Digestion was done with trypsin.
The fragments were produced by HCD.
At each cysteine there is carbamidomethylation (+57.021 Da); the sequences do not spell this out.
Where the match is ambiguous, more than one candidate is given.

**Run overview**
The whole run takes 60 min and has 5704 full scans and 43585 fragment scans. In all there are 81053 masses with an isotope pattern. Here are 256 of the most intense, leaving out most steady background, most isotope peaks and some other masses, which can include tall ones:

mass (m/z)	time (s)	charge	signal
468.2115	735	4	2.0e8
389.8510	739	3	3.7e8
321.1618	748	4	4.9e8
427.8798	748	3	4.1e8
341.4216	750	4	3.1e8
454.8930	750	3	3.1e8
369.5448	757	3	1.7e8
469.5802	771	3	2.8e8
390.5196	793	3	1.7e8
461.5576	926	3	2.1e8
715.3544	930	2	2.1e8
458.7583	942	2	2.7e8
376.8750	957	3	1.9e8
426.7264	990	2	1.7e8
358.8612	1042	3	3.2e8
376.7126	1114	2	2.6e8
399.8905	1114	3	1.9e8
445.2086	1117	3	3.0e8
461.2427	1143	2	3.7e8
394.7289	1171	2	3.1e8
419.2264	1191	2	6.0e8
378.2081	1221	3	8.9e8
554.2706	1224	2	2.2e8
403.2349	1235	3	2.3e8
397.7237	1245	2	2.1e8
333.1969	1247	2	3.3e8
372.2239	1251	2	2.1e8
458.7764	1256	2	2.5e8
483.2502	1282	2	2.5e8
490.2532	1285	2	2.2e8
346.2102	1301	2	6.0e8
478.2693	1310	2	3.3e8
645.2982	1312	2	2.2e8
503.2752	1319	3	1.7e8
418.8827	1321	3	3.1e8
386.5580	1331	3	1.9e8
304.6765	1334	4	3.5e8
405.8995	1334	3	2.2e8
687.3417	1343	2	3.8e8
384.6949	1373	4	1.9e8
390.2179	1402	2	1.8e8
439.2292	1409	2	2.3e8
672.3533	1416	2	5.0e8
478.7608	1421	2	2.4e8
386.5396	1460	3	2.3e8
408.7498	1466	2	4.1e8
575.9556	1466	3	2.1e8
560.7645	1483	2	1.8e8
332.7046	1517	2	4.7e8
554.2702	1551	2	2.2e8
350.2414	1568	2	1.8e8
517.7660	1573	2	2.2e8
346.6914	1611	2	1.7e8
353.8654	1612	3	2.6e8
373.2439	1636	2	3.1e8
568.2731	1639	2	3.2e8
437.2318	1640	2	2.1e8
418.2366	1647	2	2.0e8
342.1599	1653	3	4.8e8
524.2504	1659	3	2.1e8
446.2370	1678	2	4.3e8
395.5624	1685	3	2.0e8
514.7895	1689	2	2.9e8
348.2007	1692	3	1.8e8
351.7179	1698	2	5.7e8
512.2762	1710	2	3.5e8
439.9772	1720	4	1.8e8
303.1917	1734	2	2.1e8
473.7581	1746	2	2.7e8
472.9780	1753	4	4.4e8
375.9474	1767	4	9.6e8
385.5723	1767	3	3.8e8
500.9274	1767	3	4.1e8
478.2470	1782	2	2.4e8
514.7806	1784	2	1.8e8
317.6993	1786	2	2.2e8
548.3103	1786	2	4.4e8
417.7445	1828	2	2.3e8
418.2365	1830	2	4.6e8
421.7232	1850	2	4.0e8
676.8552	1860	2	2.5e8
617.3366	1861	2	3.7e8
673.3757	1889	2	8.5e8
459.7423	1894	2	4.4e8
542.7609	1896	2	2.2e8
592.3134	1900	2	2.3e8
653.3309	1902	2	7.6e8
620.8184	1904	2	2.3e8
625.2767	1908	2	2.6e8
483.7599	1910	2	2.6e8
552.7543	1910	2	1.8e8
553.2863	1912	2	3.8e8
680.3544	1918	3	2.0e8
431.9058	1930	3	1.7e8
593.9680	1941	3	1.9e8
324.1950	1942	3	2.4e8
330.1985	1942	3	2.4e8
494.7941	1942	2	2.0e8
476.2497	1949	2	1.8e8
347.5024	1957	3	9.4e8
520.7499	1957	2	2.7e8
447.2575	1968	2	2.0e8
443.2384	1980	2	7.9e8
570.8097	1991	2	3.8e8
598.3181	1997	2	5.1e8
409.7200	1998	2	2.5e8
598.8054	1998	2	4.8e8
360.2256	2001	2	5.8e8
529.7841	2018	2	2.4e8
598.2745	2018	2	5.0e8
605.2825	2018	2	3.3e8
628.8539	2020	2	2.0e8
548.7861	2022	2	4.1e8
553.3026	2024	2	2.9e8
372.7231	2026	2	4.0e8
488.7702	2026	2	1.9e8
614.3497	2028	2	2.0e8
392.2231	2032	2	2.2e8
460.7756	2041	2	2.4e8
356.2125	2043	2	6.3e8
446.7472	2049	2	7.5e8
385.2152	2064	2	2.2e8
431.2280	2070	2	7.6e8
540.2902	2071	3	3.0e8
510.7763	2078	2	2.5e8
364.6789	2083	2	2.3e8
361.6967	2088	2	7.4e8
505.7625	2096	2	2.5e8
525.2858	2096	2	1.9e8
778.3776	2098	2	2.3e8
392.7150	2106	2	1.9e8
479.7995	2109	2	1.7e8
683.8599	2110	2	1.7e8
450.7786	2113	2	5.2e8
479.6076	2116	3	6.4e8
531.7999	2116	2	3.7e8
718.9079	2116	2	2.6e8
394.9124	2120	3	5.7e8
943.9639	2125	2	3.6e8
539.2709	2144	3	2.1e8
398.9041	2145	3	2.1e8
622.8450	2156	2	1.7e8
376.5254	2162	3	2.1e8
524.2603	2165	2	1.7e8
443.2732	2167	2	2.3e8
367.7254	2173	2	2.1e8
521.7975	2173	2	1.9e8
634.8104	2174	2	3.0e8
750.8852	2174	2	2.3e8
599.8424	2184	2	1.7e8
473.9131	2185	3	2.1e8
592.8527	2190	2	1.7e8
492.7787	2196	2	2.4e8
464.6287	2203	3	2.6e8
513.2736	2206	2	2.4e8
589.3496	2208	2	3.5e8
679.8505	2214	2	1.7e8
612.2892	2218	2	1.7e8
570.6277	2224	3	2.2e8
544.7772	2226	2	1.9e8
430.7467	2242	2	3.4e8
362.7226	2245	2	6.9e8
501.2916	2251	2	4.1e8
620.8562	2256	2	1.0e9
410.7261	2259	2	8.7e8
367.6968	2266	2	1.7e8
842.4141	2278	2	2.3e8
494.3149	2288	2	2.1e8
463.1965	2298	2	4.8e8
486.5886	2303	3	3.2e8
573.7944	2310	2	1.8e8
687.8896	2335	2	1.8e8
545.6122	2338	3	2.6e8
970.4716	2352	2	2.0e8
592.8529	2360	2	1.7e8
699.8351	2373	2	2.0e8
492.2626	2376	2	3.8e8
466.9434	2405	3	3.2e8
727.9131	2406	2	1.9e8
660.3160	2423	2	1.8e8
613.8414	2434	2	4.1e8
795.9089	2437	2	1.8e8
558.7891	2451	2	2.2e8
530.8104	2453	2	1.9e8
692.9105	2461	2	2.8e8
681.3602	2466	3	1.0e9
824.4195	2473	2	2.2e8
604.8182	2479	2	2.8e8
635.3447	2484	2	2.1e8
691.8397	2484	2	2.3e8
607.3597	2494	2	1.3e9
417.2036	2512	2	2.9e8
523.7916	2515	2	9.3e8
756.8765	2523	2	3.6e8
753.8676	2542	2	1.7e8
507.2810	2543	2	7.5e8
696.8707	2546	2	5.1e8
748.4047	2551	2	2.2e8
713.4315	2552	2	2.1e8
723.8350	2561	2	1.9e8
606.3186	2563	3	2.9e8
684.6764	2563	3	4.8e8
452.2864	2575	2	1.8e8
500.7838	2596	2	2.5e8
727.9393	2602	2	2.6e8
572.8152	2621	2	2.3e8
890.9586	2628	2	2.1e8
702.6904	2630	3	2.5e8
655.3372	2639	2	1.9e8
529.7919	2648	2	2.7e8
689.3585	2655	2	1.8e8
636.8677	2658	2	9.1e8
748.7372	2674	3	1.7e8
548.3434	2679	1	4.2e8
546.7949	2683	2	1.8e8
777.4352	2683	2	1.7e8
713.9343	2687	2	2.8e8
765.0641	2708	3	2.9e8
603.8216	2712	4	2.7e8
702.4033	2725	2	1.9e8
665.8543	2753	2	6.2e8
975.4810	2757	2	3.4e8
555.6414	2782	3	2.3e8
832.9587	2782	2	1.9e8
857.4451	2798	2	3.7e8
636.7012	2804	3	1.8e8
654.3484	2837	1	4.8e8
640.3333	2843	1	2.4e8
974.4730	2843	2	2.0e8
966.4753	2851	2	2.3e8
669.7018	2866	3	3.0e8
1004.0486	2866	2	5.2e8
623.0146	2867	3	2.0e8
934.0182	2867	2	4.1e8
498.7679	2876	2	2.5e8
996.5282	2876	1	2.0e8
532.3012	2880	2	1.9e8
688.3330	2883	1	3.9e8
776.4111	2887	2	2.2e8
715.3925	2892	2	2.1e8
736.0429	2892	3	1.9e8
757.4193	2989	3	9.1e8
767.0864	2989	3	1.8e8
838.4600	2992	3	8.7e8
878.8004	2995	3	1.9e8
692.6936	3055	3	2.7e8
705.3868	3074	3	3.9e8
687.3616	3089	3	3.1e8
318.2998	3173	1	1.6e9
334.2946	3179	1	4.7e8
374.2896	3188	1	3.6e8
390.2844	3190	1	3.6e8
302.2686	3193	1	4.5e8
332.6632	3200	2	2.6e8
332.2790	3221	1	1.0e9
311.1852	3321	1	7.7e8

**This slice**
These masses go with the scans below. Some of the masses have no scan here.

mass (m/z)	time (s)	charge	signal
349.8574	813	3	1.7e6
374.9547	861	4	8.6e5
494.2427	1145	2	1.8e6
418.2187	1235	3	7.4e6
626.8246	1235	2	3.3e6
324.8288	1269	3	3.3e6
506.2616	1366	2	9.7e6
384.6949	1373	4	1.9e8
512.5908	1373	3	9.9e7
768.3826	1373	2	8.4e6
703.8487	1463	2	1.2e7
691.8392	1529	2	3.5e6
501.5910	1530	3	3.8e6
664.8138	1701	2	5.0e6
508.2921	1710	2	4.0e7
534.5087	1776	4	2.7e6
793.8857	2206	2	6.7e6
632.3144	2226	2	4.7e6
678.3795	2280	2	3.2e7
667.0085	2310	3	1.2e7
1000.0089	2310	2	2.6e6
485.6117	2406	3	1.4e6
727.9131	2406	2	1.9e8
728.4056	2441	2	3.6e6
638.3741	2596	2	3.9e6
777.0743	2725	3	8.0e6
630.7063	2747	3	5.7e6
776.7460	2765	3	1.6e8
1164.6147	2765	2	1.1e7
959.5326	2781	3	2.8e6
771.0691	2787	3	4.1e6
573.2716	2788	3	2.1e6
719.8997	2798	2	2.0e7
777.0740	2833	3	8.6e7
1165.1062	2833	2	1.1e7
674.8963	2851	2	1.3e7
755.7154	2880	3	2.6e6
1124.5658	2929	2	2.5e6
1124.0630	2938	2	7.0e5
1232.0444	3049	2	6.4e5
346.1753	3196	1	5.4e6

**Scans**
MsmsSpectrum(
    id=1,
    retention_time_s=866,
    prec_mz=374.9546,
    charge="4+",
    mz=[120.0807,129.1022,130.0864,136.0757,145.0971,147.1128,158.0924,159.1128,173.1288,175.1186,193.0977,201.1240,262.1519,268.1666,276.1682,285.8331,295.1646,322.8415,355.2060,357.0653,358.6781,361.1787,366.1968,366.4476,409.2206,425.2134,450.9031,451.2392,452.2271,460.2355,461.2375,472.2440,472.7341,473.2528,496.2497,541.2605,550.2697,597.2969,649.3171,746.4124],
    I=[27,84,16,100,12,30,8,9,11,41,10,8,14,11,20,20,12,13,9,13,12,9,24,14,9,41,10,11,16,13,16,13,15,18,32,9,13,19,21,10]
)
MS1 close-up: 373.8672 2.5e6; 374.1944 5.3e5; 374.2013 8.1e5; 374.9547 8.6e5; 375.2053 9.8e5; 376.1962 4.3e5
Fragment matches: 175.1186: y1+, 262.1519: y2+, 425.2134: y3+, 496.2497: y4+, 597.2969: y5+, 550.2697: y9++, 158.0924: y1-NH3+, 358.6781: y6-H2O++, 472.7341: y8-H2O++, 541.2605: y9-H2O++, 746.4124: b7-NH3+, 409.2206: int. VHTA, 136.0757: immonium Y
Best match: KGVLHEVHTAYSR - 0.99

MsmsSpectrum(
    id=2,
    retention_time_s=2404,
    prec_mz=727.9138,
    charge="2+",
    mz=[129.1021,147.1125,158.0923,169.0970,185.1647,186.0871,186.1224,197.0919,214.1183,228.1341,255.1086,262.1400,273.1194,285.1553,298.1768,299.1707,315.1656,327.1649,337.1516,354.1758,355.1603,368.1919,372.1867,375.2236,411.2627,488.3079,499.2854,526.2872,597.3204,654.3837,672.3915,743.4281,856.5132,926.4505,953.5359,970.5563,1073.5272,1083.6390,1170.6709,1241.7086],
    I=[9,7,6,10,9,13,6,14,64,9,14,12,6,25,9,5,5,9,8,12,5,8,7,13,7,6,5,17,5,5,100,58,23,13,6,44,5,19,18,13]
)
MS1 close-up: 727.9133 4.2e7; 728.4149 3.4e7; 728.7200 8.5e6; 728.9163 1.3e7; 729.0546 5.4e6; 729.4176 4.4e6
Fragment matches: 147.1125: y1+, 262.1400: y2+, 375.2236: y3+, 488.3079: y4+, 672.3915: y6+, 743.4281: y7+, 856.5132: y8+, 970.5563: y9+, 1083.6390: y10+, 1170.6709: y11+, 1241.7086: y12+, 214.1183: b2+, 285.1553: b3+, 372.1867: b4+, 129.1021: y1-H2O+, 654.3837: y6-H2O+, 953.5359: y9-NH3+, 197.0919: b2-NH3+, 354.1758: b4-H2O+, 355.1603: b4-NH3+, 186.1224: a2+, 158.0923: int. NA-CO, 169.0970: int. AP, 186.0871: int. NA, 228.1341: int. LN, 255.1086: int. NAS-H2O, 273.1194: int. NAS, 298.1768: int. PSL, 299.1707: int. NLA, 315.1656: int. SLN, 411.2627: int. PSLL, 526.2872: int. PSLLD
Best match: VNASLNLAPSLLDK - 0.99

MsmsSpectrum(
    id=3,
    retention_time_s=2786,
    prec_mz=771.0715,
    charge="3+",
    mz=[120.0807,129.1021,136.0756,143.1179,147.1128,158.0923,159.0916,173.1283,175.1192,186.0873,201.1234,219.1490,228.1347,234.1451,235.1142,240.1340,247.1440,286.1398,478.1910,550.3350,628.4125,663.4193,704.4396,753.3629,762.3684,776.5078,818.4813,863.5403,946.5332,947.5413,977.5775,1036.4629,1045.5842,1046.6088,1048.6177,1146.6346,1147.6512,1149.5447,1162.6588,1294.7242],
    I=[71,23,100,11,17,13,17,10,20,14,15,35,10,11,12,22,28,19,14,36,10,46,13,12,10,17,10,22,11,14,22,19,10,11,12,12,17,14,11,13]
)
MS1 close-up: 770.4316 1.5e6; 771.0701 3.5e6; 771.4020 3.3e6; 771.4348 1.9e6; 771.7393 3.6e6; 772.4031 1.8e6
Fragment matches: 175.1192: y1+, 550.3350: y4+, 663.4193: y5+, 776.5078: y6+, 863.5403: y7+, 977.5775: y8+, 1048.6177: y9+, 1162.6588: y10+, 753.3629: b7+, 1036.4629: b9+, 1149.5447: b10+, 158.0923: y1-NH3+, 173.1283: int. SL-CO, 186.0873: int. NA, 201.1234: int. SL, 228.1347: int. IN, 136.0756: immonium Y, 159.0916: immonium W
Best match: NGIYAPHWN(-17.03)INANSLLYVIR - 0.30; alternatively N(-17.03)GIYAPHWNINANSLLYVIR - 0.05; alternatively something else - 0.65
The peaks do not settle the modification site.

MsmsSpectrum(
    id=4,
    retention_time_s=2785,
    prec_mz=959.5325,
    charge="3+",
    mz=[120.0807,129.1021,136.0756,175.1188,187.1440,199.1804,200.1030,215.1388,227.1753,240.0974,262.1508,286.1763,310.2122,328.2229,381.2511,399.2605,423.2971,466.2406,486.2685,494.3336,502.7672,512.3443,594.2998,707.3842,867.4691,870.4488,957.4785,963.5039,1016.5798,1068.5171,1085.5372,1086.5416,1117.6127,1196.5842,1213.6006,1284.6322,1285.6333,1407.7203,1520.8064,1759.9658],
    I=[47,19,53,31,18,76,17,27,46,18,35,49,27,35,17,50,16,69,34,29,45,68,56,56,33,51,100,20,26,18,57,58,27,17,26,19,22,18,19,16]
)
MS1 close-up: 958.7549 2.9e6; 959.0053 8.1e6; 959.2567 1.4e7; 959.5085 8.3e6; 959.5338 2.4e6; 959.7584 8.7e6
Fragment matches: 486.2685: b4+, 867.4691: b8+, 502.7672: b9++, 1117.6127: b10+, 129.1021: y1-H2O+, 120.0807: immonium F
Best match: RTIDPNGLHLPSFSPSPQLIFIIQGK with an M+1 precursor - 0.45; alternatively something else - 0.55

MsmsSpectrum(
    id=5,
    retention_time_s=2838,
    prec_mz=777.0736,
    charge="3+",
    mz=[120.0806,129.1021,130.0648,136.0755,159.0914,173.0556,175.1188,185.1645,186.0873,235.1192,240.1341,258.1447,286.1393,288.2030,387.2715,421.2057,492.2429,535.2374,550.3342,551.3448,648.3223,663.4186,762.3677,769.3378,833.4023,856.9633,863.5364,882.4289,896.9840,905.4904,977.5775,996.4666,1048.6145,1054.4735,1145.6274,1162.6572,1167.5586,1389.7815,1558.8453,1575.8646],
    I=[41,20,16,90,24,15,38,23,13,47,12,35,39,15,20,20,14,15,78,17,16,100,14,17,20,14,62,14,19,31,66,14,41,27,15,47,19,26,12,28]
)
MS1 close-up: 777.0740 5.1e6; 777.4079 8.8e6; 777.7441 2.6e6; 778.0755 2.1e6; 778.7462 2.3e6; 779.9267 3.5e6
Fragment matches: 175.1188: y1+, 288.2030: y2+, 387.2715: y3+, 550.3342: y4+, 663.4186: y5+, 863.5364: y7+, 977.5775: y8+, 1048.6145: y9+, 1162.6572: y10+, 1389.7815: y12+, 1575.8646: y13+, 856.9633: y14++, 905.4904: y15++, 173.0556: b2+, 286.1393: b3+, 1054.4735: b9+, 1167.5586: b10+, 1145.6274: y10-NH3+, 1558.8453: y13-NH3+, 896.9840: y15-NH3++, 258.1447: a3+, 186.0873: int. NA, 235.1192: int. PH, 535.2374: int. PHWN, 648.3223: int. PHWNI, 762.3677: int. PHWNIN, 136.0755: immonium Y, 159.0914: immonium W
Best match: N(+0.98)GIYAPHWNINANSLLYVIR - 0.95

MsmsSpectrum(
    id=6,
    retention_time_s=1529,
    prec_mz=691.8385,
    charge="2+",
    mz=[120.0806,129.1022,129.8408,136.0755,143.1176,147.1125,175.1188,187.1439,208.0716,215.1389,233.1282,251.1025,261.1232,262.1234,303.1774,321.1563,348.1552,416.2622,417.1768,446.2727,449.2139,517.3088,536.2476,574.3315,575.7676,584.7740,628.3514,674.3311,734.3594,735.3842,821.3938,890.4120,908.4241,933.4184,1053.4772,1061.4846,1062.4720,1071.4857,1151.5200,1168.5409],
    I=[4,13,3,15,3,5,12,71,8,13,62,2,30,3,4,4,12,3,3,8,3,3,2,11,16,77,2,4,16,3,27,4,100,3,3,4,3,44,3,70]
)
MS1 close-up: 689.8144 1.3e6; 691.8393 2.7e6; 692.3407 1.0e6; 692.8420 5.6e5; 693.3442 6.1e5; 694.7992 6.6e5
Fragment matches: 175.1188: y1+, 303.1774: y2+, 416.2622: y3+, 517.3088: y4+, 574.3315: y5+, 734.3594: y6+, 821.3938: y7+, 908.4241: y8+, 1071.4857: y9+, 536.2476: y9++, 1168.5409: y10+, 584.7740: y10++, 215.1389: b2+, 890.4120: y8-H2O+, 1053.4772: y9-H2O+, 1151.5200: y10-NH3+, 575.7676: y10-H2O++, 187.1439: a2+, 233.1282: int. PY-CO, 251.1025: int. YS, 261.1232: int. PY, 348.1552: int. PYS, 136.0755: immonium Y
Best match: TIPYSSCGTIQR - 0.99

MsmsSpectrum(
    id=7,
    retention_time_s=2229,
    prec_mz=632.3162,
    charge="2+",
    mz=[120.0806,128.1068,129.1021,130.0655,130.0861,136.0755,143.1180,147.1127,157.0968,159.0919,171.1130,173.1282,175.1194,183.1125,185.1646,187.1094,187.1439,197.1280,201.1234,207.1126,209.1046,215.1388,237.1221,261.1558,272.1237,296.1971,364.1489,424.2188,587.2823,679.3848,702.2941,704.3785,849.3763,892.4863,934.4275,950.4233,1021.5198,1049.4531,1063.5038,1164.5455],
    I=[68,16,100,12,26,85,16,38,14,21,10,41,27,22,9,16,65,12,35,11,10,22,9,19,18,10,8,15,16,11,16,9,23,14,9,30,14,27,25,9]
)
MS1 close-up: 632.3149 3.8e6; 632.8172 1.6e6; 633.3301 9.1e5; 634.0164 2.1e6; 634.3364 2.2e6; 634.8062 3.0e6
Fragment matches: 147.1127: y1+, 261.1558: y2+, 424.2188: y3+, 587.2823: y4+, 849.3763: y6+, 950.4233: y7+, 1063.5038: y8+, 201.1234: b2+, 129.1021: y1-H2O+, 130.0861: y1-NH3+, 183.1125: b2-H2O+, 296.1971: b3-H2O+, 173.1282: a2+, 187.1439: int. TL-CO, 197.1280: int. TL-H2O, 215.1388: int. TL, 364.1489: int. TFD, 120.0806: immonium F, 136.0755: immonium Y
Best match: VTLTFDYYNK - 0.99

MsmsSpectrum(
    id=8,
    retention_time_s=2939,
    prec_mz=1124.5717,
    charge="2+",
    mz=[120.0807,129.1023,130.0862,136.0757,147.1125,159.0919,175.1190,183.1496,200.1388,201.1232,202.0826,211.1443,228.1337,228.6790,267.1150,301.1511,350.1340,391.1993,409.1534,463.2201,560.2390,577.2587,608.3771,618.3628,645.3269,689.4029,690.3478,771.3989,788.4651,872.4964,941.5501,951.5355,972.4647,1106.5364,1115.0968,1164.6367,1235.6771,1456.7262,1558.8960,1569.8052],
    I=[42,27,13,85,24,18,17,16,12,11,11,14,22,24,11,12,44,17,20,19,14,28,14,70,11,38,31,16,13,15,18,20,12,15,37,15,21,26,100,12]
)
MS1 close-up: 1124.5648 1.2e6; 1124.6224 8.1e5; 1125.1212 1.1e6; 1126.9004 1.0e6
Fragment matches: 147.1125: y1+, 972.4647: y8+, 1456.7262: y13+, 1569.8052: y14+, 409.1534: b3+, 129.1023: y1-H2O+, 130.0862: y1-NH3+, 267.1150: a2+, 120.0807: immonium F, 136.0757: immonium Y, 159.0919: immonium W
Best match: YMNVGLIGTVNLSNWFAGYK with an M+1 precursor - 0.60; alternatively something else - 0.40

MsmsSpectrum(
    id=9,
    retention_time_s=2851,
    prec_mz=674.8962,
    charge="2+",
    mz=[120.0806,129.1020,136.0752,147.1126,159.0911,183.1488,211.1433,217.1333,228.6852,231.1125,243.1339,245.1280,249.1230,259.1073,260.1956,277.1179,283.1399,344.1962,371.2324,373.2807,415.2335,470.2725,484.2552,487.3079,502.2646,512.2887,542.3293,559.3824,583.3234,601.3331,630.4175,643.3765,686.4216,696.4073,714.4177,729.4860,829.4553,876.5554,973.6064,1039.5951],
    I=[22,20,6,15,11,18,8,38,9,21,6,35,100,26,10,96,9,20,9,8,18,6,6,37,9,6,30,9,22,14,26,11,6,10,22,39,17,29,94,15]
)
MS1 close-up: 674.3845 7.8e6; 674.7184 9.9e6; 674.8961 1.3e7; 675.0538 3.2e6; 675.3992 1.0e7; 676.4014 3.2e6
Fragment matches: 147.1126: y1+, 260.1956: y2+, 373.2807: y3+, 559.3824: y5+, 630.4175: y6+, 729.4860: y7+, 876.5554: y8+, 973.6064: y9+, 487.3079: y9++, 277.1179: b2+, 129.1020: y1-H2O+, 259.1073: b2-H2O+, 249.1230: a2+, 217.1333: int. PF-CO, 245.1280: int. PF, 344.1962: int. FVP, 415.2335: int. PFVA, 502.2646: int. PFVAS, 601.3331: int. PFVASV, 120.0806: immonium F
Best match: EFVPFVASVLIK - 0.99

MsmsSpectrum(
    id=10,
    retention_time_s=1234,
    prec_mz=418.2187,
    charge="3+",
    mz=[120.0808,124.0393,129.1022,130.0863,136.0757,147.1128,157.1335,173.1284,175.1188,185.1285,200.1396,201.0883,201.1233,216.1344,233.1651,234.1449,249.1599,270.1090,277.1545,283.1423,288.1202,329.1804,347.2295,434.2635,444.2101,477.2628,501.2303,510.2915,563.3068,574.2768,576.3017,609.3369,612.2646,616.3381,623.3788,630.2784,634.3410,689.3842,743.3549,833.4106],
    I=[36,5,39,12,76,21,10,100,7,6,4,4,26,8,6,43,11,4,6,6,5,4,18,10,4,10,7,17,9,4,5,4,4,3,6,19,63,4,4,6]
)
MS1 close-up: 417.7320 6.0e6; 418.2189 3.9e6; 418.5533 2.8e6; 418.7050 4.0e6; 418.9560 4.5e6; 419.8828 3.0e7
Fragment matches: 147.1128: y1+, 234.1449: y2+, 347.2295: y3+, 510.2915: y4+, 623.3788: y5+, 200.1396: b2+, 329.1804: b3+, 444.2101: b4+, 501.2303: b5+, 630.2784: b6+, 743.3549: b7+, 129.1022: y1-H2O+, 130.0863: y1-NH3+, 216.1344: y2-H2O+, 612.2646: b6-H2O+, 136.0757: immonium Y
Best match: KAEDGELYISK - 0.99

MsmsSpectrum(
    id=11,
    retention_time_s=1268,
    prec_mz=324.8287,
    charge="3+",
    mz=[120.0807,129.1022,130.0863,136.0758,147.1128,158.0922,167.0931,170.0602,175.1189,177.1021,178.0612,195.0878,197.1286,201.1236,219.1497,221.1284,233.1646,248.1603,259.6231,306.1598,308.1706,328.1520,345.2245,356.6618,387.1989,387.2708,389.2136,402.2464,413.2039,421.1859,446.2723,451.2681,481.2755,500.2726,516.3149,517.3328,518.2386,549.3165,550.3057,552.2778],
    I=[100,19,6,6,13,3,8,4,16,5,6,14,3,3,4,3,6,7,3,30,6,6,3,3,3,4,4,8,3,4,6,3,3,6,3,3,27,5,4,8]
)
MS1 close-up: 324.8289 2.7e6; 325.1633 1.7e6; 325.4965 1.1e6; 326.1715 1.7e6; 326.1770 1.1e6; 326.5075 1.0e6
Fragment matches: 175.1189: y1+, 306.1598: y2+, 421.1859: y3+, 518.2386: y4+, 259.6231: y4++, 328.1520: y5++, 356.6618: y6++, 413.2039: y7++, 158.0922: y1-NH3+, 233.1646: a2+, 167.0931: int. GH-CO, 195.0878: int. GH, 308.1706: int. LGH, 120.0807: immonium F
Best match: FLGHPDMR - 0.99

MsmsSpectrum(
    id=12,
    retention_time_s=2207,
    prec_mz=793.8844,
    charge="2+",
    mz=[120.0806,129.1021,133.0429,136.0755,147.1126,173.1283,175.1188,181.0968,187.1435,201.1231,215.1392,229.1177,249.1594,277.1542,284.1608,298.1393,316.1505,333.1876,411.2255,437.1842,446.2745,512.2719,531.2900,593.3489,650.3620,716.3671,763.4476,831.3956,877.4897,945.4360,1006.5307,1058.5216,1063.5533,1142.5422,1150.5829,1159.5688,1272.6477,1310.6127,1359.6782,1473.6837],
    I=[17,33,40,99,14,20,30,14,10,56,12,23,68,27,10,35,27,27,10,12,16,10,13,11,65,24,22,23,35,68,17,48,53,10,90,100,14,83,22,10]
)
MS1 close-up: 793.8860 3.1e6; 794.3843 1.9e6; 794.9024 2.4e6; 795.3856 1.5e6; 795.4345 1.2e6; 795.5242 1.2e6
Fragment matches: 175.1188: y1+, 333.1876: y3+, 446.2745: y4+, 650.3620: y6+, 763.4476: y7+, 877.4897: y8+, 1006.5307: y9+, 1063.5533: y10+, 1150.5829: y11+, 1310.6127: y12+, 1473.6837: y13+, 277.1542: b2+, 437.1842: b3+, 249.1594: a2+, 173.1283: int. IS-CO, 201.1231: int. IS, 120.0806: immonium F, 133.0429: immonium C(cam), 136.0755: immonium Y
Best match: IYCSGENLGFISAR - 0.99

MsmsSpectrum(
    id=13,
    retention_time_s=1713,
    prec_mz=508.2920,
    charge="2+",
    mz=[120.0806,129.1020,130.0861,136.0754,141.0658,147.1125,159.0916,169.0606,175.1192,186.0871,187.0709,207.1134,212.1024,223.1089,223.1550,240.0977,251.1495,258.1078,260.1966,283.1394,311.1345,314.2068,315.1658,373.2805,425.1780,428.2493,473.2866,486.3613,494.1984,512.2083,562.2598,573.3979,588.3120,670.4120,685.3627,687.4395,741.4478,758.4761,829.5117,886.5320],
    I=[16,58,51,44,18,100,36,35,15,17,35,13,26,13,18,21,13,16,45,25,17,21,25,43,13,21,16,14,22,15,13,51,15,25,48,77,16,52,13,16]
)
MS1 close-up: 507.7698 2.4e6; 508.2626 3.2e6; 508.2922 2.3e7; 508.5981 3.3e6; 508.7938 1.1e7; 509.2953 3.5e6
Fragment matches: 147.1125: y1+, 260.1966: y2+, 373.2805: y3+, 486.3613: y4+, 573.3979: y5+, 687.4395: y6+, 758.4761: y7+, 829.5117: y8+, 886.5320: y9+, 187.0709: b2+, 258.1078: b3+, 129.1020: y1-H2O+, 130.0861: y1-NH3+, 670.4120: y6-NH3+, 741.4478: y7-NH3+, 169.0606: b2-H2O+, 240.0977: b3-H2O+, 311.1345: b4-H2O+, 425.1780: b5-H2O+, 512.2083: b6-H2O+, 186.0871: int. AN, 314.2068: int. SIL, 315.1658: int. NSI, 428.2493: int. NSIL
Best match: EGAANSILIK - 0.99

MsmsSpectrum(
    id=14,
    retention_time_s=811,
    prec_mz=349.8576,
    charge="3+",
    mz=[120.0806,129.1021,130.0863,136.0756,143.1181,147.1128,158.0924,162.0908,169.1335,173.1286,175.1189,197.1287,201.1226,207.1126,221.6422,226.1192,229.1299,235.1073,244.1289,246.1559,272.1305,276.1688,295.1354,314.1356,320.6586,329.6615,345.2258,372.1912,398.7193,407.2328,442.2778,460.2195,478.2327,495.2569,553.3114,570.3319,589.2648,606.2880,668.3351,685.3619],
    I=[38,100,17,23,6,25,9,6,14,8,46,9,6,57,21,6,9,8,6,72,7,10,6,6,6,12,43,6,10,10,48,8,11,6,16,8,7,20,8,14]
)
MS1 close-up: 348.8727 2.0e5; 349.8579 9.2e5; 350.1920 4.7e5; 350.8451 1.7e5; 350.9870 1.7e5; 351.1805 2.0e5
Fragment matches: 175.1189: y1+, 246.1559: y2+, 345.2258: y3+, 442.2778: y4+, 221.6422: y4++, 570.3319: y5+, 685.3619: y6+, 407.2328: y7++, 235.1073: b2+, 478.2327: b4+, 606.2880: b5+, 158.0924: y1-NH3+, 229.1299: y2-NH3+, 553.3114: y5-NH3+, 668.3351: y6-NH3+, 398.7193: y7-NH3++, 460.2195: b4-H2O+, 589.2648: b5-NH3+, 295.1354: b5-NH3++, 207.1126: a2+, 169.1335: int. PV-CO, 197.1287: int. PV, 226.1192: int. QP, 244.1289: int. KD, 276.1688: int. FK, 120.0806: immonium F
Best match: SFKDQPVAR - 0.99

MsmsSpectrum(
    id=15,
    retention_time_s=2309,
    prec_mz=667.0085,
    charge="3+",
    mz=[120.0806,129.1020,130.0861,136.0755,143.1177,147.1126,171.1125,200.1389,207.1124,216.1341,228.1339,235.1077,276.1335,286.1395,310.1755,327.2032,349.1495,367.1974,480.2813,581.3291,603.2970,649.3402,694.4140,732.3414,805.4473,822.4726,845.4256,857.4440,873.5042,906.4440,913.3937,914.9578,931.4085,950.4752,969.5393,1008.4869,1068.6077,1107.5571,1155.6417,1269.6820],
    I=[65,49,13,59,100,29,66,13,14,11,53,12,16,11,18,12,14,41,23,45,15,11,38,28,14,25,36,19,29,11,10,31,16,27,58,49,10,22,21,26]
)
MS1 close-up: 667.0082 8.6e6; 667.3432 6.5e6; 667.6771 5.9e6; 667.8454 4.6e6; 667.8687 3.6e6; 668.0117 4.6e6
Fragment matches: 147.1126: y1+, 310.1755: y2+, 367.1974: y3+, 480.2813: y4+, 581.3291: y5+, 694.4140: y6+, 822.4726: y7+, 969.5393: y8+, 1068.6077: y9+, 1155.6417: y10+, 1269.6820: y11+, 129.1020: y1-H2O+, 130.0861: y1-NH3+, 805.4473: y7-NH3+, 143.1177: int. LG-CO, 171.1125: int. LG, 276.1335: int. FQ, 120.0806: immonium F, 136.0755: immonium Y
Best match: IADGDAGQNSVFQITLGYK with an M+2 precursor - 0.99

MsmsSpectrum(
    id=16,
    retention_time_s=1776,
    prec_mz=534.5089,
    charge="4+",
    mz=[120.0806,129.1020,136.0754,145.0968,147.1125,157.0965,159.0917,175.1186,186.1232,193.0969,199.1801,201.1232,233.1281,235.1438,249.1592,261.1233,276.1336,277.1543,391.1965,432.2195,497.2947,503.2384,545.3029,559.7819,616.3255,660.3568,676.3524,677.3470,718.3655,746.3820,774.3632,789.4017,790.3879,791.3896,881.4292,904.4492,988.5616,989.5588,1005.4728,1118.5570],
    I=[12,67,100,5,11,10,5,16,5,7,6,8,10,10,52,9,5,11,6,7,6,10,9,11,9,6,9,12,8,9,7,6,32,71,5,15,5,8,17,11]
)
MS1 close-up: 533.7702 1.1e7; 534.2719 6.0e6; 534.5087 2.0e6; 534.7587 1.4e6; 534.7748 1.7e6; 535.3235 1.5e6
Fragment matches: 175.1186: y1+, 497.2947: y4+, 660.3568: y5+, 789.4017: y6+, 1005.4728: y8+, 503.2384: y8++, 1118.5570: y9+, 559.7819: y9++, 616.3255: y10++, 746.3820: y12++, 157.0965: b2+, 129.1020: a2+, 233.1281: int. PY-CO, 249.1592: int. YI-CO, 261.1233: int. PY, 277.1543: int. YI, 136.0754: immonium Y
Best match: GVDSNGNPYILTDEYGHKR - 0.99

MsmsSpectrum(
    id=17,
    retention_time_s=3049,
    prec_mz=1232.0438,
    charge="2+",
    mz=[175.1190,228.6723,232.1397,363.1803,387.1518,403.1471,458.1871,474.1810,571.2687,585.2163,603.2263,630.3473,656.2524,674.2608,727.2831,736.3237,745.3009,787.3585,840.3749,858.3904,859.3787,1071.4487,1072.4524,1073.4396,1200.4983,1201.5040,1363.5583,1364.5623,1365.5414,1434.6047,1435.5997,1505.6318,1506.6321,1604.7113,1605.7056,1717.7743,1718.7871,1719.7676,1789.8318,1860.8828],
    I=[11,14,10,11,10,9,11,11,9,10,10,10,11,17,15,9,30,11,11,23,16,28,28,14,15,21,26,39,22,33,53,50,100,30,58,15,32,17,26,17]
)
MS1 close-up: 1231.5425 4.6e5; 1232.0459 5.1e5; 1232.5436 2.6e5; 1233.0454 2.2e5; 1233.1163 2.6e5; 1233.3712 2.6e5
Fragment matches: 175.1190: y1+, 232.1397: y2+, 363.1803: y3+, 736.3237: y6+, 1071.4487: y9+, 1200.4983: y10+, 1363.5583: y11+, 1434.6047: y12+, 1505.6318: y13+, 1604.7113: y14+, 1717.7743: y15+, 403.1471: b4+, 474.1810: b5+, 603.2263: b6+, 674.2608: b7+, 745.3009: b8+, 858.3904: b9+, 585.2163: b6-H2O+, 656.2524: b7-H2O+, 727.2831: b8-H2O+, 840.3749: b9-H2O+, 387.1518: int. ADAE, 1072.4524: y9+ isotope, 1201.5040: y10+ isotope, 1364.5623: y11+ isotope, 1435.5997: y12+ isotope, 1506.6321: y13+ isotope, 1605.7056: y14+ isotope, 1718.7871: y15+ isotope
Best match: TDADAEAALVAAYEGFMCNVMGR with an M+1 precursor - 0.99

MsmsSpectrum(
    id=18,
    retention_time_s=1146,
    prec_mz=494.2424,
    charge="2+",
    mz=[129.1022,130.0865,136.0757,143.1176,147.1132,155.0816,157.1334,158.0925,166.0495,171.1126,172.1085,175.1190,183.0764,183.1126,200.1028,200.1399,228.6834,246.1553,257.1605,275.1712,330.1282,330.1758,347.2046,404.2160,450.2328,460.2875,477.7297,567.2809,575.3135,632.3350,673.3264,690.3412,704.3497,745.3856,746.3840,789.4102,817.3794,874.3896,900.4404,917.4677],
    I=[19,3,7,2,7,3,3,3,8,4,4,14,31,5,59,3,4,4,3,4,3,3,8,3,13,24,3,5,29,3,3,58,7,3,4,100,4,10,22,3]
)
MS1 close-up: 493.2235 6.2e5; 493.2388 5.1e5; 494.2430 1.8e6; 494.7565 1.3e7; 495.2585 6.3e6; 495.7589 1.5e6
Fragment matches: 147.1132: y1+, 275.1712: y3+, 404.2160: y4+, 567.2809: y5+, 817.3794: y7+, 874.3896: y8+, 171.1126: b2+, 129.1022: y1-H2O+, 130.0865: y1-NH3+, 200.1399: y2-H2O+, 257.1605: y3-H2O+, 143.1176: a2+, 136.0757: immonium Y
Best match: LGSYYEGAK - 0.90

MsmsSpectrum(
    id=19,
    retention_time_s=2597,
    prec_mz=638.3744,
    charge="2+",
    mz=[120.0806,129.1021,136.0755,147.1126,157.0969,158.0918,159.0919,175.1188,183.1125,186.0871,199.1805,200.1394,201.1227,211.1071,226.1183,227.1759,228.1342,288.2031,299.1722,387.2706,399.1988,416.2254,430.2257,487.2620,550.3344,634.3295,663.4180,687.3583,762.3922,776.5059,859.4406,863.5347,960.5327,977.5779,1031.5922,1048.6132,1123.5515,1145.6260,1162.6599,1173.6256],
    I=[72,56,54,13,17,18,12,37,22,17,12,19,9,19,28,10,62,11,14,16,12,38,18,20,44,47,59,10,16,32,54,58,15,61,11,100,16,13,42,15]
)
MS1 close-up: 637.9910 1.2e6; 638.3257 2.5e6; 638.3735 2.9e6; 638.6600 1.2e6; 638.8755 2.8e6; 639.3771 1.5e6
Relative to scan 5, this peptide measures about 1053.46 Da lighter. Shared peaks include that scan's y2+, y3+, y4+, y5+, y7+, y8+, y9+ and y10+.
Fragment matches: 175.1188: y1+, 288.2031: y2+, 387.2706: y3+, 550.3344: y4+, 663.4180: y5+, 776.5059: y6+, 863.5347: y7+, 977.5779: y8+, 1048.6132: y9+, 1162.6599: y10+, 228.1342: b2+, 299.1722: b3+, 158.0918: y1-NH3+, 1031.5922: y9-NH3+, 1145.6260: y10-NH3+, 211.1071: b2-NH3+, 200.1394: a2+, 183.1125: int. SL-H2O, 186.0871: int. NA, 199.1805: int. LL-CO, 201.1227: int. SL, 227.1759: int. LL, 136.0755: immonium Y
Best match: INANSLLYVIR - 0.99

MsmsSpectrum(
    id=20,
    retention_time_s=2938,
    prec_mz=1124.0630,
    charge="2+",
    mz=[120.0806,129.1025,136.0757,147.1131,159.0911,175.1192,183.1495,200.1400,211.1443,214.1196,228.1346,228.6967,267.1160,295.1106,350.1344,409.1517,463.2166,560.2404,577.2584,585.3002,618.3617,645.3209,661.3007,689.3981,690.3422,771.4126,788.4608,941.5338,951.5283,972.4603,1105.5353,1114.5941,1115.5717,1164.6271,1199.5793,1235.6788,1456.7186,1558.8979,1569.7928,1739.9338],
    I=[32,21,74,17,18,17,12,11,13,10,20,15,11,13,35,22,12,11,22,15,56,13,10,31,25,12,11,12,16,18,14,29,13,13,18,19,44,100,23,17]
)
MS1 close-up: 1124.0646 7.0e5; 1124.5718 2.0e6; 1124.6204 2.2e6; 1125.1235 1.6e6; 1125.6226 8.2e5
Fragment matches: 147.1131: y1+, 585.3002: y5+, 972.4603: y8+, 1199.5793: y10+, 1456.7186: y13+, 1569.7928: y14+, 1739.9338: y16+, 295.1106: b2+, 409.1517: b3+, 129.1025: y1-H2O+, 661.3007: b6-NH3+, 267.1160: a2+, 1115.5717: precursor-NH3++, 120.0806: immonium F, 136.0757: immonium Y, 159.0911: immonium W
Best match: YMNVGLIGTVNLSNWFAGYK - 0.90

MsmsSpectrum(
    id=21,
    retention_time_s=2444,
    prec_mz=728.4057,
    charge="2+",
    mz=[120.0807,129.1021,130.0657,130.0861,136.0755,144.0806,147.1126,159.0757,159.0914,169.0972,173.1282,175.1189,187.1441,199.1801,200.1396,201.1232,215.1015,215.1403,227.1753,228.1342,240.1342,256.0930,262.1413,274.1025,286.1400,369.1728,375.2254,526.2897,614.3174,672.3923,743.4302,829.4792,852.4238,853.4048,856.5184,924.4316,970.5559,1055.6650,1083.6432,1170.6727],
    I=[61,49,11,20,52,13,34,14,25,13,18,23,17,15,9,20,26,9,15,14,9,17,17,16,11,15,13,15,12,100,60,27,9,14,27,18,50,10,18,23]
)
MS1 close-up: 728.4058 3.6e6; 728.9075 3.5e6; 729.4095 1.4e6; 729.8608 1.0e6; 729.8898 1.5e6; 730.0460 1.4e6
Against scan 2, the neutral mass is about 0.98 Da heavier. Recurring here: that scan's y2+, y3+, y6+, y7+, y8+, y9+, y10+ and y11+. Moved by the same mass: scan 2's b2+ to 215.1015, b3+ to 286.1400.
Fragment matches: 147.1126: y1+, 262.1413: y2+, 375.2254: y3+, 672.3923: y6+, 743.4302: y7+, 856.5184: y8+, 970.5559: y9+, 1083.6432: y10+, 1170.6727: y11+, 215.1015: b2+, 286.1400: b3+, 129.1021: y1-H2O+, 130.0861: y1-NH3+, 159.0757: int. AS, 169.0972: int. AP, 173.1282: int. SL-CO, 199.1801: int. LL-CO, 200.1396: int. LN-CO, 201.1232: int. SL, 227.1753: int. LL, 228.1342: int. LN, 256.0930: int. N(+0.98)AS-H2O, 274.1025: int. N(+0.98)AS, 526.2897: int. PSLLD
Best match: VN(+0.98)ASLNLAPSLLDK - 0.98

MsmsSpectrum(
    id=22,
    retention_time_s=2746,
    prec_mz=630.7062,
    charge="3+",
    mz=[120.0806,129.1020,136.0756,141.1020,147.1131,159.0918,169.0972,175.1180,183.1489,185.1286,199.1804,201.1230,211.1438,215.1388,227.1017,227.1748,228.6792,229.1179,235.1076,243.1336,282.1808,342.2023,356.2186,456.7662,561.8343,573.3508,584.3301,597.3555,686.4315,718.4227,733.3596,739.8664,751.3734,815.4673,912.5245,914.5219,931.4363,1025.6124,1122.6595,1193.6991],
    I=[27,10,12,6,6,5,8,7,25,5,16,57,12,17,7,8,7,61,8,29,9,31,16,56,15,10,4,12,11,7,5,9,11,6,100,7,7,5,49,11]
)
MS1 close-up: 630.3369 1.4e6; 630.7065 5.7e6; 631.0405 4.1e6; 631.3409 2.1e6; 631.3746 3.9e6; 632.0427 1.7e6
Fragment matches: 175.1180: y1+, 573.3508: y5+, 686.4315: y6+, 815.4673: y7+, 912.5245: y8+, 456.7662: y8++, 1025.6124: y9+, 1122.6595: y10+, 561.8343: y10++, 1193.6991: y11+, 597.3555: y11++, 718.4227: y13++, 229.1179: b2+, 342.2023: b3+, 584.3301: b5+, 201.1230: a2+, 141.1020: int. AP-CO, 169.0972: int. AP, 183.1489: int. PI-CO, 185.1286: int. IA, 199.1804: int. LL-CO, 211.1438: int. PI, 215.1388: int. IE-CO, 227.1017: int. PE, 227.1748: int. LL, 243.1336: int. IE, 282.1808: int. IAP, 356.2186: int. LIE
Best match: DLLIEIAPIPEIGVNKR - 0.50; alternatively DLLIEIAPLPEIGVNKR - 0.50
The sequence fits with Ile and with Leu.

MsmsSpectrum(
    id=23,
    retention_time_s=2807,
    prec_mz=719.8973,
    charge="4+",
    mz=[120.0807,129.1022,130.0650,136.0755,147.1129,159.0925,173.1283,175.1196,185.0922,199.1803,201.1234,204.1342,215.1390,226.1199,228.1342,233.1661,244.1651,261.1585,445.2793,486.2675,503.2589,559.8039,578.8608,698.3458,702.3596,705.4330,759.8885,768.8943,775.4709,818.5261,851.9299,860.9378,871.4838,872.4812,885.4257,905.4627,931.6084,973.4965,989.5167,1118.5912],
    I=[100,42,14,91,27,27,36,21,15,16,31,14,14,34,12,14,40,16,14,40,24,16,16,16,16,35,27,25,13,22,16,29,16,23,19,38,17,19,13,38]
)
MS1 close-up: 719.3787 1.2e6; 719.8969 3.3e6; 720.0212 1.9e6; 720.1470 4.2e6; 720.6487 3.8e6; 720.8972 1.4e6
Fragment matches: 147.1129: y1+, 204.1342: y2+, 445.2793: y4+, 705.4330: y6+, 818.5261: y7+, 931.6084: y8+, 578.8608: y10++, 486.2675: b4+, 698.3458: b6+, 503.2589: b9++, 1118.5912: b10+, 559.8039: b10++, 768.8943: b14++, 860.9378: b16++, 973.4965: b18++, 129.1022: y1-H2O+, 871.4838: y16-NH3++, 759.8885: b14-H2O++, 851.9299: b16-H2O++, 185.0922: int. PS, 215.1390: int. TI, 226.1199: int. PQ, 233.1661: int. IF-CO, 261.1585: int. IF, 120.0807: immonium F
Best match: RTIDPN(+0.98)GLHLPSFSPSPQLIFIIQGK - 0.85; alternatively something else - 0.15

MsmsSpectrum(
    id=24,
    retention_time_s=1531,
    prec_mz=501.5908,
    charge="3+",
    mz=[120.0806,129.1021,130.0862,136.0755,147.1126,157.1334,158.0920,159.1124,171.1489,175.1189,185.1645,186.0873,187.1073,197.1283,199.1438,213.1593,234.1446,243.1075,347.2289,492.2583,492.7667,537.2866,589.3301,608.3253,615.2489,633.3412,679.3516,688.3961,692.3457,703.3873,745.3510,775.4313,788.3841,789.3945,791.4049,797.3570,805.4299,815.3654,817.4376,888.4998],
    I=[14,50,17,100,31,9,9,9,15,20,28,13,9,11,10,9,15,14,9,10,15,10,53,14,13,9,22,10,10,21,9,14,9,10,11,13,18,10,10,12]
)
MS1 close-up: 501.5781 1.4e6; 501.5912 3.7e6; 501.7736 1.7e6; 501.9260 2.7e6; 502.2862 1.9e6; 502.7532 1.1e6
Fragment matches: 147.1126: y1+, 234.1446: y2+, 347.2289: y3+, 589.3301: y6+, 688.3961: y7+, 775.4313: y8+, 615.2489: b5+, 815.3654: b7+, 129.1021: y1-H2O+, 130.0862: y1-NH3+, 797.3570: b7-H2O+, 158.0920: int. GQ-CO, 159.1124: int. SV-CO, 186.0873: int. GQ, 187.1073: int. SV, 243.1075: int. GGQ, 136.0755: immonium Y
Best match: YNEHALSVGGQLSK - 0.99

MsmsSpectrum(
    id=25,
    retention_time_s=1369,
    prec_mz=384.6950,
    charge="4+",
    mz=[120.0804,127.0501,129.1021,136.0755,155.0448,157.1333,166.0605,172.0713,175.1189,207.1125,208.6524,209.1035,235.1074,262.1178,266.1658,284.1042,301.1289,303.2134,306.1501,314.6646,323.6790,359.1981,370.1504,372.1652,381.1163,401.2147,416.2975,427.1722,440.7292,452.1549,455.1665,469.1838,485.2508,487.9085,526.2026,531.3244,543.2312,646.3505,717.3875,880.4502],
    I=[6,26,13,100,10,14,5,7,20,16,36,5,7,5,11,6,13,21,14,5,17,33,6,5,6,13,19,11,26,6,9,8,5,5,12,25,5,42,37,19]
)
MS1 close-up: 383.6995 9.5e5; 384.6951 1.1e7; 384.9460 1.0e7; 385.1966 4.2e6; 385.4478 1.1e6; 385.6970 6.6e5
Fragment matches: 175.1189: y1+, 303.2134: y2+, 416.2975: y3+, 208.6524: y3++, 531.3244: y4+, 266.1658: y4++, 646.3505: y5+, 323.6790: y5++, 717.3875: y6+, 359.1981: y6++, 880.4502: y7+, 440.7292: y7++, 401.2147: y10+++, 172.0713: b2+, 543.2312: b5+, 155.0448: b2-NH3+, 455.1665: b4-NH3+, 526.2026: b5-NH3+, 207.1125: int. YA-CO, 209.1035: int. HA, 235.1074: int. YA, 301.1289: int. YH, 372.1652: int. YHA, 485.2508: int. YHAI, 136.0755: immonium Y
Best match: GNYHAIYADDLKR - 0.99

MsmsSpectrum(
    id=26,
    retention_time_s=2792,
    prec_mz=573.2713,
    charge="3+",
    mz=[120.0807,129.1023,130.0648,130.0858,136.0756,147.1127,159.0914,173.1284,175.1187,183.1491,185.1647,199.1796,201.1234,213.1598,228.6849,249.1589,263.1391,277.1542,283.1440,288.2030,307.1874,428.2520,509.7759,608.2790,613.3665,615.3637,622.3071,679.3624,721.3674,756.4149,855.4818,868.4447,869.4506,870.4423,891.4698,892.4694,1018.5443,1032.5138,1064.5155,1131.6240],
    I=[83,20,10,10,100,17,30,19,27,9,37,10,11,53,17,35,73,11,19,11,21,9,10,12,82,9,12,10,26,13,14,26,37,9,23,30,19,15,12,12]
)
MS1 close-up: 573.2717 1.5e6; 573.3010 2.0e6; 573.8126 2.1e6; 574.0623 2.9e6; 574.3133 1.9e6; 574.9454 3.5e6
Fragment matches: 147.1127: y1+, 679.3624: y5+, 1064.5155: y8+, 129.1023: y1-H2O+, 130.0858: y1-NH3+, 283.1440: a2+, 120.0807: immonium F, 136.0756: immonium Y, 159.0914: immonium W
Best match: FYIDDAWQFFTHK - 0.60; alternatively something else - 0.40

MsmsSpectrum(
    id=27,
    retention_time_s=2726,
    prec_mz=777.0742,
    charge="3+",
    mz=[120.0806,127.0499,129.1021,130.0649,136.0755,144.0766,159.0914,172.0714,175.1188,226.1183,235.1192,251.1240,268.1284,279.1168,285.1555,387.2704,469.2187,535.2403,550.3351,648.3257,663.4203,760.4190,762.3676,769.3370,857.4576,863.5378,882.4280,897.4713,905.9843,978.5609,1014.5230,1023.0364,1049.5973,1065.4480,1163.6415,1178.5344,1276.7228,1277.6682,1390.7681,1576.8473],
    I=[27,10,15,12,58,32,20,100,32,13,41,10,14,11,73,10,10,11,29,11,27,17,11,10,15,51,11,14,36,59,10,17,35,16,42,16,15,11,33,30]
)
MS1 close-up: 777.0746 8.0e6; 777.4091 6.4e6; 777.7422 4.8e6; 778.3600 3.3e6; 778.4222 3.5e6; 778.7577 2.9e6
Same precursor as scan 5, but 2 min earlier. A modification may sit on another residue here, which would move the fragments between the two sites. Recurring here: scan 5's y1+, y3+, y4+, y5+ and y7+.
Fragment matches: 175.1188: y1+, 387.2704: y3+, 550.3351: y4+, 663.4203: y5+, 863.5378: y7+, 978.5609: y8+, 1049.5973: y9+, 1163.6415: y10+, 1276.7228: y11+, 1390.7681: y12+, 1576.8473: y13+, 857.4576: y14++, 905.9843: y15++, 1023.0364: y17++, 172.0714: b2+, 285.1555: b3+, 897.4713: y15-NH3++, 1014.5230: y17-NH3++, 268.1284: b3-NH3+, 144.0766: a2+, 235.1192: int. PH, 469.2187: int. YAPH, 535.2403: int. PHWN, 648.3257: int. PHWNI, 762.3676: int. PHWNIN, 136.0755: immonium Y, 159.0914: immonium W
Best match: NGIYAPHWNINAN(+0.98)SLLYVIR - 0.99

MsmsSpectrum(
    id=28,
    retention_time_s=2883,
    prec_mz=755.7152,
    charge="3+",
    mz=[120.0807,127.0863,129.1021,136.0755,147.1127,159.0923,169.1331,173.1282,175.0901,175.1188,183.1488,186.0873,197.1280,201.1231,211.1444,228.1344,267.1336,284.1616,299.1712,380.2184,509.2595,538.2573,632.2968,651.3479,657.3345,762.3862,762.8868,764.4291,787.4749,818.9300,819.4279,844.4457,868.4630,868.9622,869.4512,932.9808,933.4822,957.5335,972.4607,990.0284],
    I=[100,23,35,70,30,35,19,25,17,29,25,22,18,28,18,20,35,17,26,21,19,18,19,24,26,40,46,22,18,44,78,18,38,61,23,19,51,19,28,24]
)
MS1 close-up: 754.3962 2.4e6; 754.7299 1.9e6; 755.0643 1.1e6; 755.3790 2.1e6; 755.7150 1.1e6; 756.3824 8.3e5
Fragment matches: 147.1127: y1+, 972.4607: y8+, 129.1021: y1-H2O+, 120.0807: immonium F, 136.0755: immonium Y, 159.0923: immonium W
Best match: YM(+15.99)NVGLIGTVNLSNWFAGYK with an M+2 precursor - 0.20; alternatively STPNEVYLDGWLKDTRDQK - 0.10; alternatively something else - 0.70
The fragments do not clearly separate these candidates.

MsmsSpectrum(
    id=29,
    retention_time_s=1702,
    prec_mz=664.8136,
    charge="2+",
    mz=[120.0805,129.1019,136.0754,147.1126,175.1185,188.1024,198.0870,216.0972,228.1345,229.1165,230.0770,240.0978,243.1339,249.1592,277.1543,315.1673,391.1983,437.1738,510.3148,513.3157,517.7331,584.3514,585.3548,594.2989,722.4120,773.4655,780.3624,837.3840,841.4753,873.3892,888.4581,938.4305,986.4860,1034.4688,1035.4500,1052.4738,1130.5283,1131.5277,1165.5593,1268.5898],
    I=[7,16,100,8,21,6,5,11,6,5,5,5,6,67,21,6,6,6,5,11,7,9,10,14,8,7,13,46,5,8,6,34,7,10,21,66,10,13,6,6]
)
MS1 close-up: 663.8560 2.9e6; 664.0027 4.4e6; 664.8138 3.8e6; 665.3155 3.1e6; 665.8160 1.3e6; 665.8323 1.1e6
Fragment matches: 175.1185: y1+, 594.2989: y5+, 780.3624: y7+, 837.3840: y8+, 938.4305: y9+, 1052.4738: y10+, 1165.5593: y11+, 277.1543: b2+, 391.1983: b3+, 1034.4688: y10-H2O+, 1035.4500: y10-NH3+, 517.7331: y10-H2O++, 249.1592: a2+, 188.1024: int. NT-CO, 198.0870: int. NT-H2O, 216.0972: int. NT, 228.1345: int. LN, 120.0805: immonium F, 136.0754: immonium Y
Best match: YLNTGDASNFAR - 0.99

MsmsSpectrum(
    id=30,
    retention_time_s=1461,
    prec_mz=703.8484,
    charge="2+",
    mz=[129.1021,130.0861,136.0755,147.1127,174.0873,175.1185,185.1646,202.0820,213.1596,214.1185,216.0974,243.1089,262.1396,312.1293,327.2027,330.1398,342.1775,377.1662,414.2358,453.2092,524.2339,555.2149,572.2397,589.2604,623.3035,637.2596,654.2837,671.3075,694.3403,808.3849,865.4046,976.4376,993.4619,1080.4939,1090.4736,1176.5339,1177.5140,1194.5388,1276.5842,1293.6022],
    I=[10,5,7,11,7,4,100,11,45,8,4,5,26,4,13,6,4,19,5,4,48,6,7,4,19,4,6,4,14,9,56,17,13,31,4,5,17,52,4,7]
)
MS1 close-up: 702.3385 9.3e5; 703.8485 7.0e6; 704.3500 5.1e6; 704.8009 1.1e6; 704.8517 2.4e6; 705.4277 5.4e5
Fragment matches: 147.1127: y1+, 262.1396: y2+, 377.1662: y3+, 524.2339: y4+, 623.3035: y5+, 694.3403: y6+, 808.3849: y7+, 865.4046: y8+, 993.4619: y9+, 1080.4939: y10+, 1194.5388: y11+, 1293.6022: y12+, 213.1596: b2+, 327.2027: b3+, 414.2358: b4+, 129.1021: y1-H2O+, 130.0861: y1-NH3+, 976.4376: y9-NH3+, 1176.5339: y11-H2O+, 1177.5140: y11-NH3+, 589.2604: y11-NH3++, 1276.5842: y12-NH3+, 185.1646: a2+, 174.0873: int. NS-CO, 202.0820: int. NS, 214.1185: int. VN, 216.0974: int. SQ, 243.1089: int. GNA, 312.1293: int. NSQ-H2O, 330.1398: int. NSQ, 342.1775: int. GNAV
Best match: IVNSQGNAVFDDK - 0.99

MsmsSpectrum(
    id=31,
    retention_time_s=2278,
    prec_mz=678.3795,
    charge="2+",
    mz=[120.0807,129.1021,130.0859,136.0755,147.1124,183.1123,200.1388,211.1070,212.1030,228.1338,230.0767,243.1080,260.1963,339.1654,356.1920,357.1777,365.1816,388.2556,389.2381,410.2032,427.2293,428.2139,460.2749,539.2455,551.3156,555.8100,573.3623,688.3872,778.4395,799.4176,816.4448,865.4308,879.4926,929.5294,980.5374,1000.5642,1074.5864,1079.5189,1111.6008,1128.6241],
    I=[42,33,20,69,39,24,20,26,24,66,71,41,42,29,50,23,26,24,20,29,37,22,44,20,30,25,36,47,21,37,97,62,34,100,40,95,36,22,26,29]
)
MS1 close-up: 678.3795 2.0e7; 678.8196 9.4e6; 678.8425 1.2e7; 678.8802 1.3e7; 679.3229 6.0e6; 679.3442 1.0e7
Fragment matches: 147.1124: y1+, 260.1963: y2+, 389.2381: y3+, 460.2749: y4+, 573.3623: y5+, 688.3872: y6+, 816.4448: y7+, 929.5294: y8+, 1000.5642: y9+, 1128.6241: y10+, 228.1338: b2+, 356.1920: b3+, 427.2293: b4+, 129.1021: y1-H2O+, 130.0859: y1-NH3+, 799.4176: y7-NH3+, 1111.6008: y10-NH3+, 555.8100: y10-H2O++, 211.1070: b2-NH3+, 339.1654: b3-NH3+, 410.2032: b4-NH3+, 200.1388: a2+, 243.1080: int. NQ, 357.1777: int. IQD, 428.2139: int. AIQD
Best match: LNQAIQDIAELK - 0.99

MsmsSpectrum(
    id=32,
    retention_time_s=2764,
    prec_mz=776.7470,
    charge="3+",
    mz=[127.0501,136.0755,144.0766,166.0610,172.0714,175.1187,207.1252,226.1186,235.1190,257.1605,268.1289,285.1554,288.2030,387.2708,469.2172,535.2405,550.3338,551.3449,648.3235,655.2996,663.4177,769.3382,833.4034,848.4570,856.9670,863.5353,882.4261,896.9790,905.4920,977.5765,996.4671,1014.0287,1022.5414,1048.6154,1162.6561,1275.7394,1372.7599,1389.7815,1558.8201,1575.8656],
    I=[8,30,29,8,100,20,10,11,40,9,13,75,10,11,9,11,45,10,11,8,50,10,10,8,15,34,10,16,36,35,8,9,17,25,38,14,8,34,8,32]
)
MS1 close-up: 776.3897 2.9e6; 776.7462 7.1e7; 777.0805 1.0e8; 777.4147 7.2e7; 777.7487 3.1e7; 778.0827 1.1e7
Relative to scan 5, the neutral mass is about 0.98 Da lighter. Recurring here: that scan's y7+, y8+, y9+, y10+, y12+, y13+, y14++ and y15++. Shifted by that mass: scan 5's b2+ to 172.0714, b3+ to 285.1554.
Fragment matches: 175.1187: y1+, 288.2030: y2+, 387.2708: y3+, 550.3338: y4+, 663.4177: y5+, 863.5353: y7+, 977.5765: y8+, 1048.6154: y9+, 1162.6561: y10+, 1275.7394: y11+, 1389.7815: y12+, 1575.8656: y13+, 856.9670: y14++, 905.4920: y15++, 1022.5414: y17++, 172.0714: b2+, 285.1554: b3+, 833.4034: b15++, 1372.7599: y12-NH3+, 848.4570: y14-NH3++, 896.9790: y15-NH3++, 1014.0287: y17-NH3++, 268.1289: b3-NH3+, 144.0766: a2+, 257.1605: a3+, 207.1252: int. PH-CO, 235.1190: int. PH, 469.2172: int. YAPH, 535.2405: int. PHWN, 648.3235: int. PHWNI, 136.0755: immonium Y
Best match: NGIYAPHWNINANSLLYVIR - 0.99

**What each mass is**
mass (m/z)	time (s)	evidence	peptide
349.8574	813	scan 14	SFKDQPVAR
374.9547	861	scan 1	KGVLHEVHTAYSR
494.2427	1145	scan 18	LGSYYEGAK
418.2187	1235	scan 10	KAEDGELYISK
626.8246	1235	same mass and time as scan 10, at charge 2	KAEDGELYISK
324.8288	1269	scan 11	FLGHPDMR
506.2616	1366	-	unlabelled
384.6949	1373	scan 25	GNYHAIYADDLKR
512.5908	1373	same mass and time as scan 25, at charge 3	GNYHAIYADDLKR
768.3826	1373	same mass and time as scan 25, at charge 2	GNYHAIYADDLKR
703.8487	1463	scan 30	IVNSQGNAVFDDK
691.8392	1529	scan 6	TIPYSSCGTIQR
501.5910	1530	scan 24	YNEHALSVGGQLSK
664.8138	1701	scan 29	YLNTGDASNFAR
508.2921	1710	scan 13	EGAANSILIK
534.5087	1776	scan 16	GVDSNGNPYILTDEYGHKR
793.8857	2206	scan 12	IYCSGENLGFISAR
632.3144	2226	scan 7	VTLTFDYYNK
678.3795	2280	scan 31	LNQAIQDIAELK
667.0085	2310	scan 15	IADGDAGQNSVFQITLGYK with an M+2 precursor
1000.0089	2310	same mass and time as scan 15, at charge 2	IADGDAGQNSVFQITLGYK with an M+2 precursor
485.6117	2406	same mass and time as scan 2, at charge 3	VNASLNLAPSLLDK
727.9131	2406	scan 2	VNASLNLAPSLLDK
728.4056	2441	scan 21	VN(+0.98)ASLNLAPSLLDK
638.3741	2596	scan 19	INANSLLYVIR
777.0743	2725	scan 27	NGIYAPHWNINAN(+0.98)SLLYVIR
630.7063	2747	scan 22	DLLIEIAPIPEIGVNKR (I or L uncertain)
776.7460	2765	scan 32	NGIYAPHWNINANSLLYVIR
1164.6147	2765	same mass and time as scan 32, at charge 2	NGIYAPHWNINANSLLYVIR
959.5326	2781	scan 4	RTIDPNGLHLPSFSPSPQLIFIIQGK with an M+1 precursor (only a guess)
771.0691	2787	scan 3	NGIYAPHWN(-17.03)INANSLLYVIR (only a guess)
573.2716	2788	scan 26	FYIDDAWQFFTHK (uncertain)
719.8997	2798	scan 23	RTIDPN(+0.98)GLHLPSFSPSPQLIFIIQGK
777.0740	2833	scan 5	N(+0.98)GIYAPHWNINANSLLYVIR
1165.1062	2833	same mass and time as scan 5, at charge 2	N(+0.98)GIYAPHWNINANSLLYVIR
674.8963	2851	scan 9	EFVPFVASVLIK
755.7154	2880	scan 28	YM(+15.99)NVGLIGTVNLSNWFAGYK with an M+2 precursor (only a guess)
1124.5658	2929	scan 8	YMNVGLIGTVNLSNWFAGYK with an M+1 precursor (uncertain)
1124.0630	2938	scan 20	YMNVGLIGTVNLSNWFAGYK
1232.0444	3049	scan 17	TDADAEAALVAAYEGFMCNVMGR with an M+1 precursor
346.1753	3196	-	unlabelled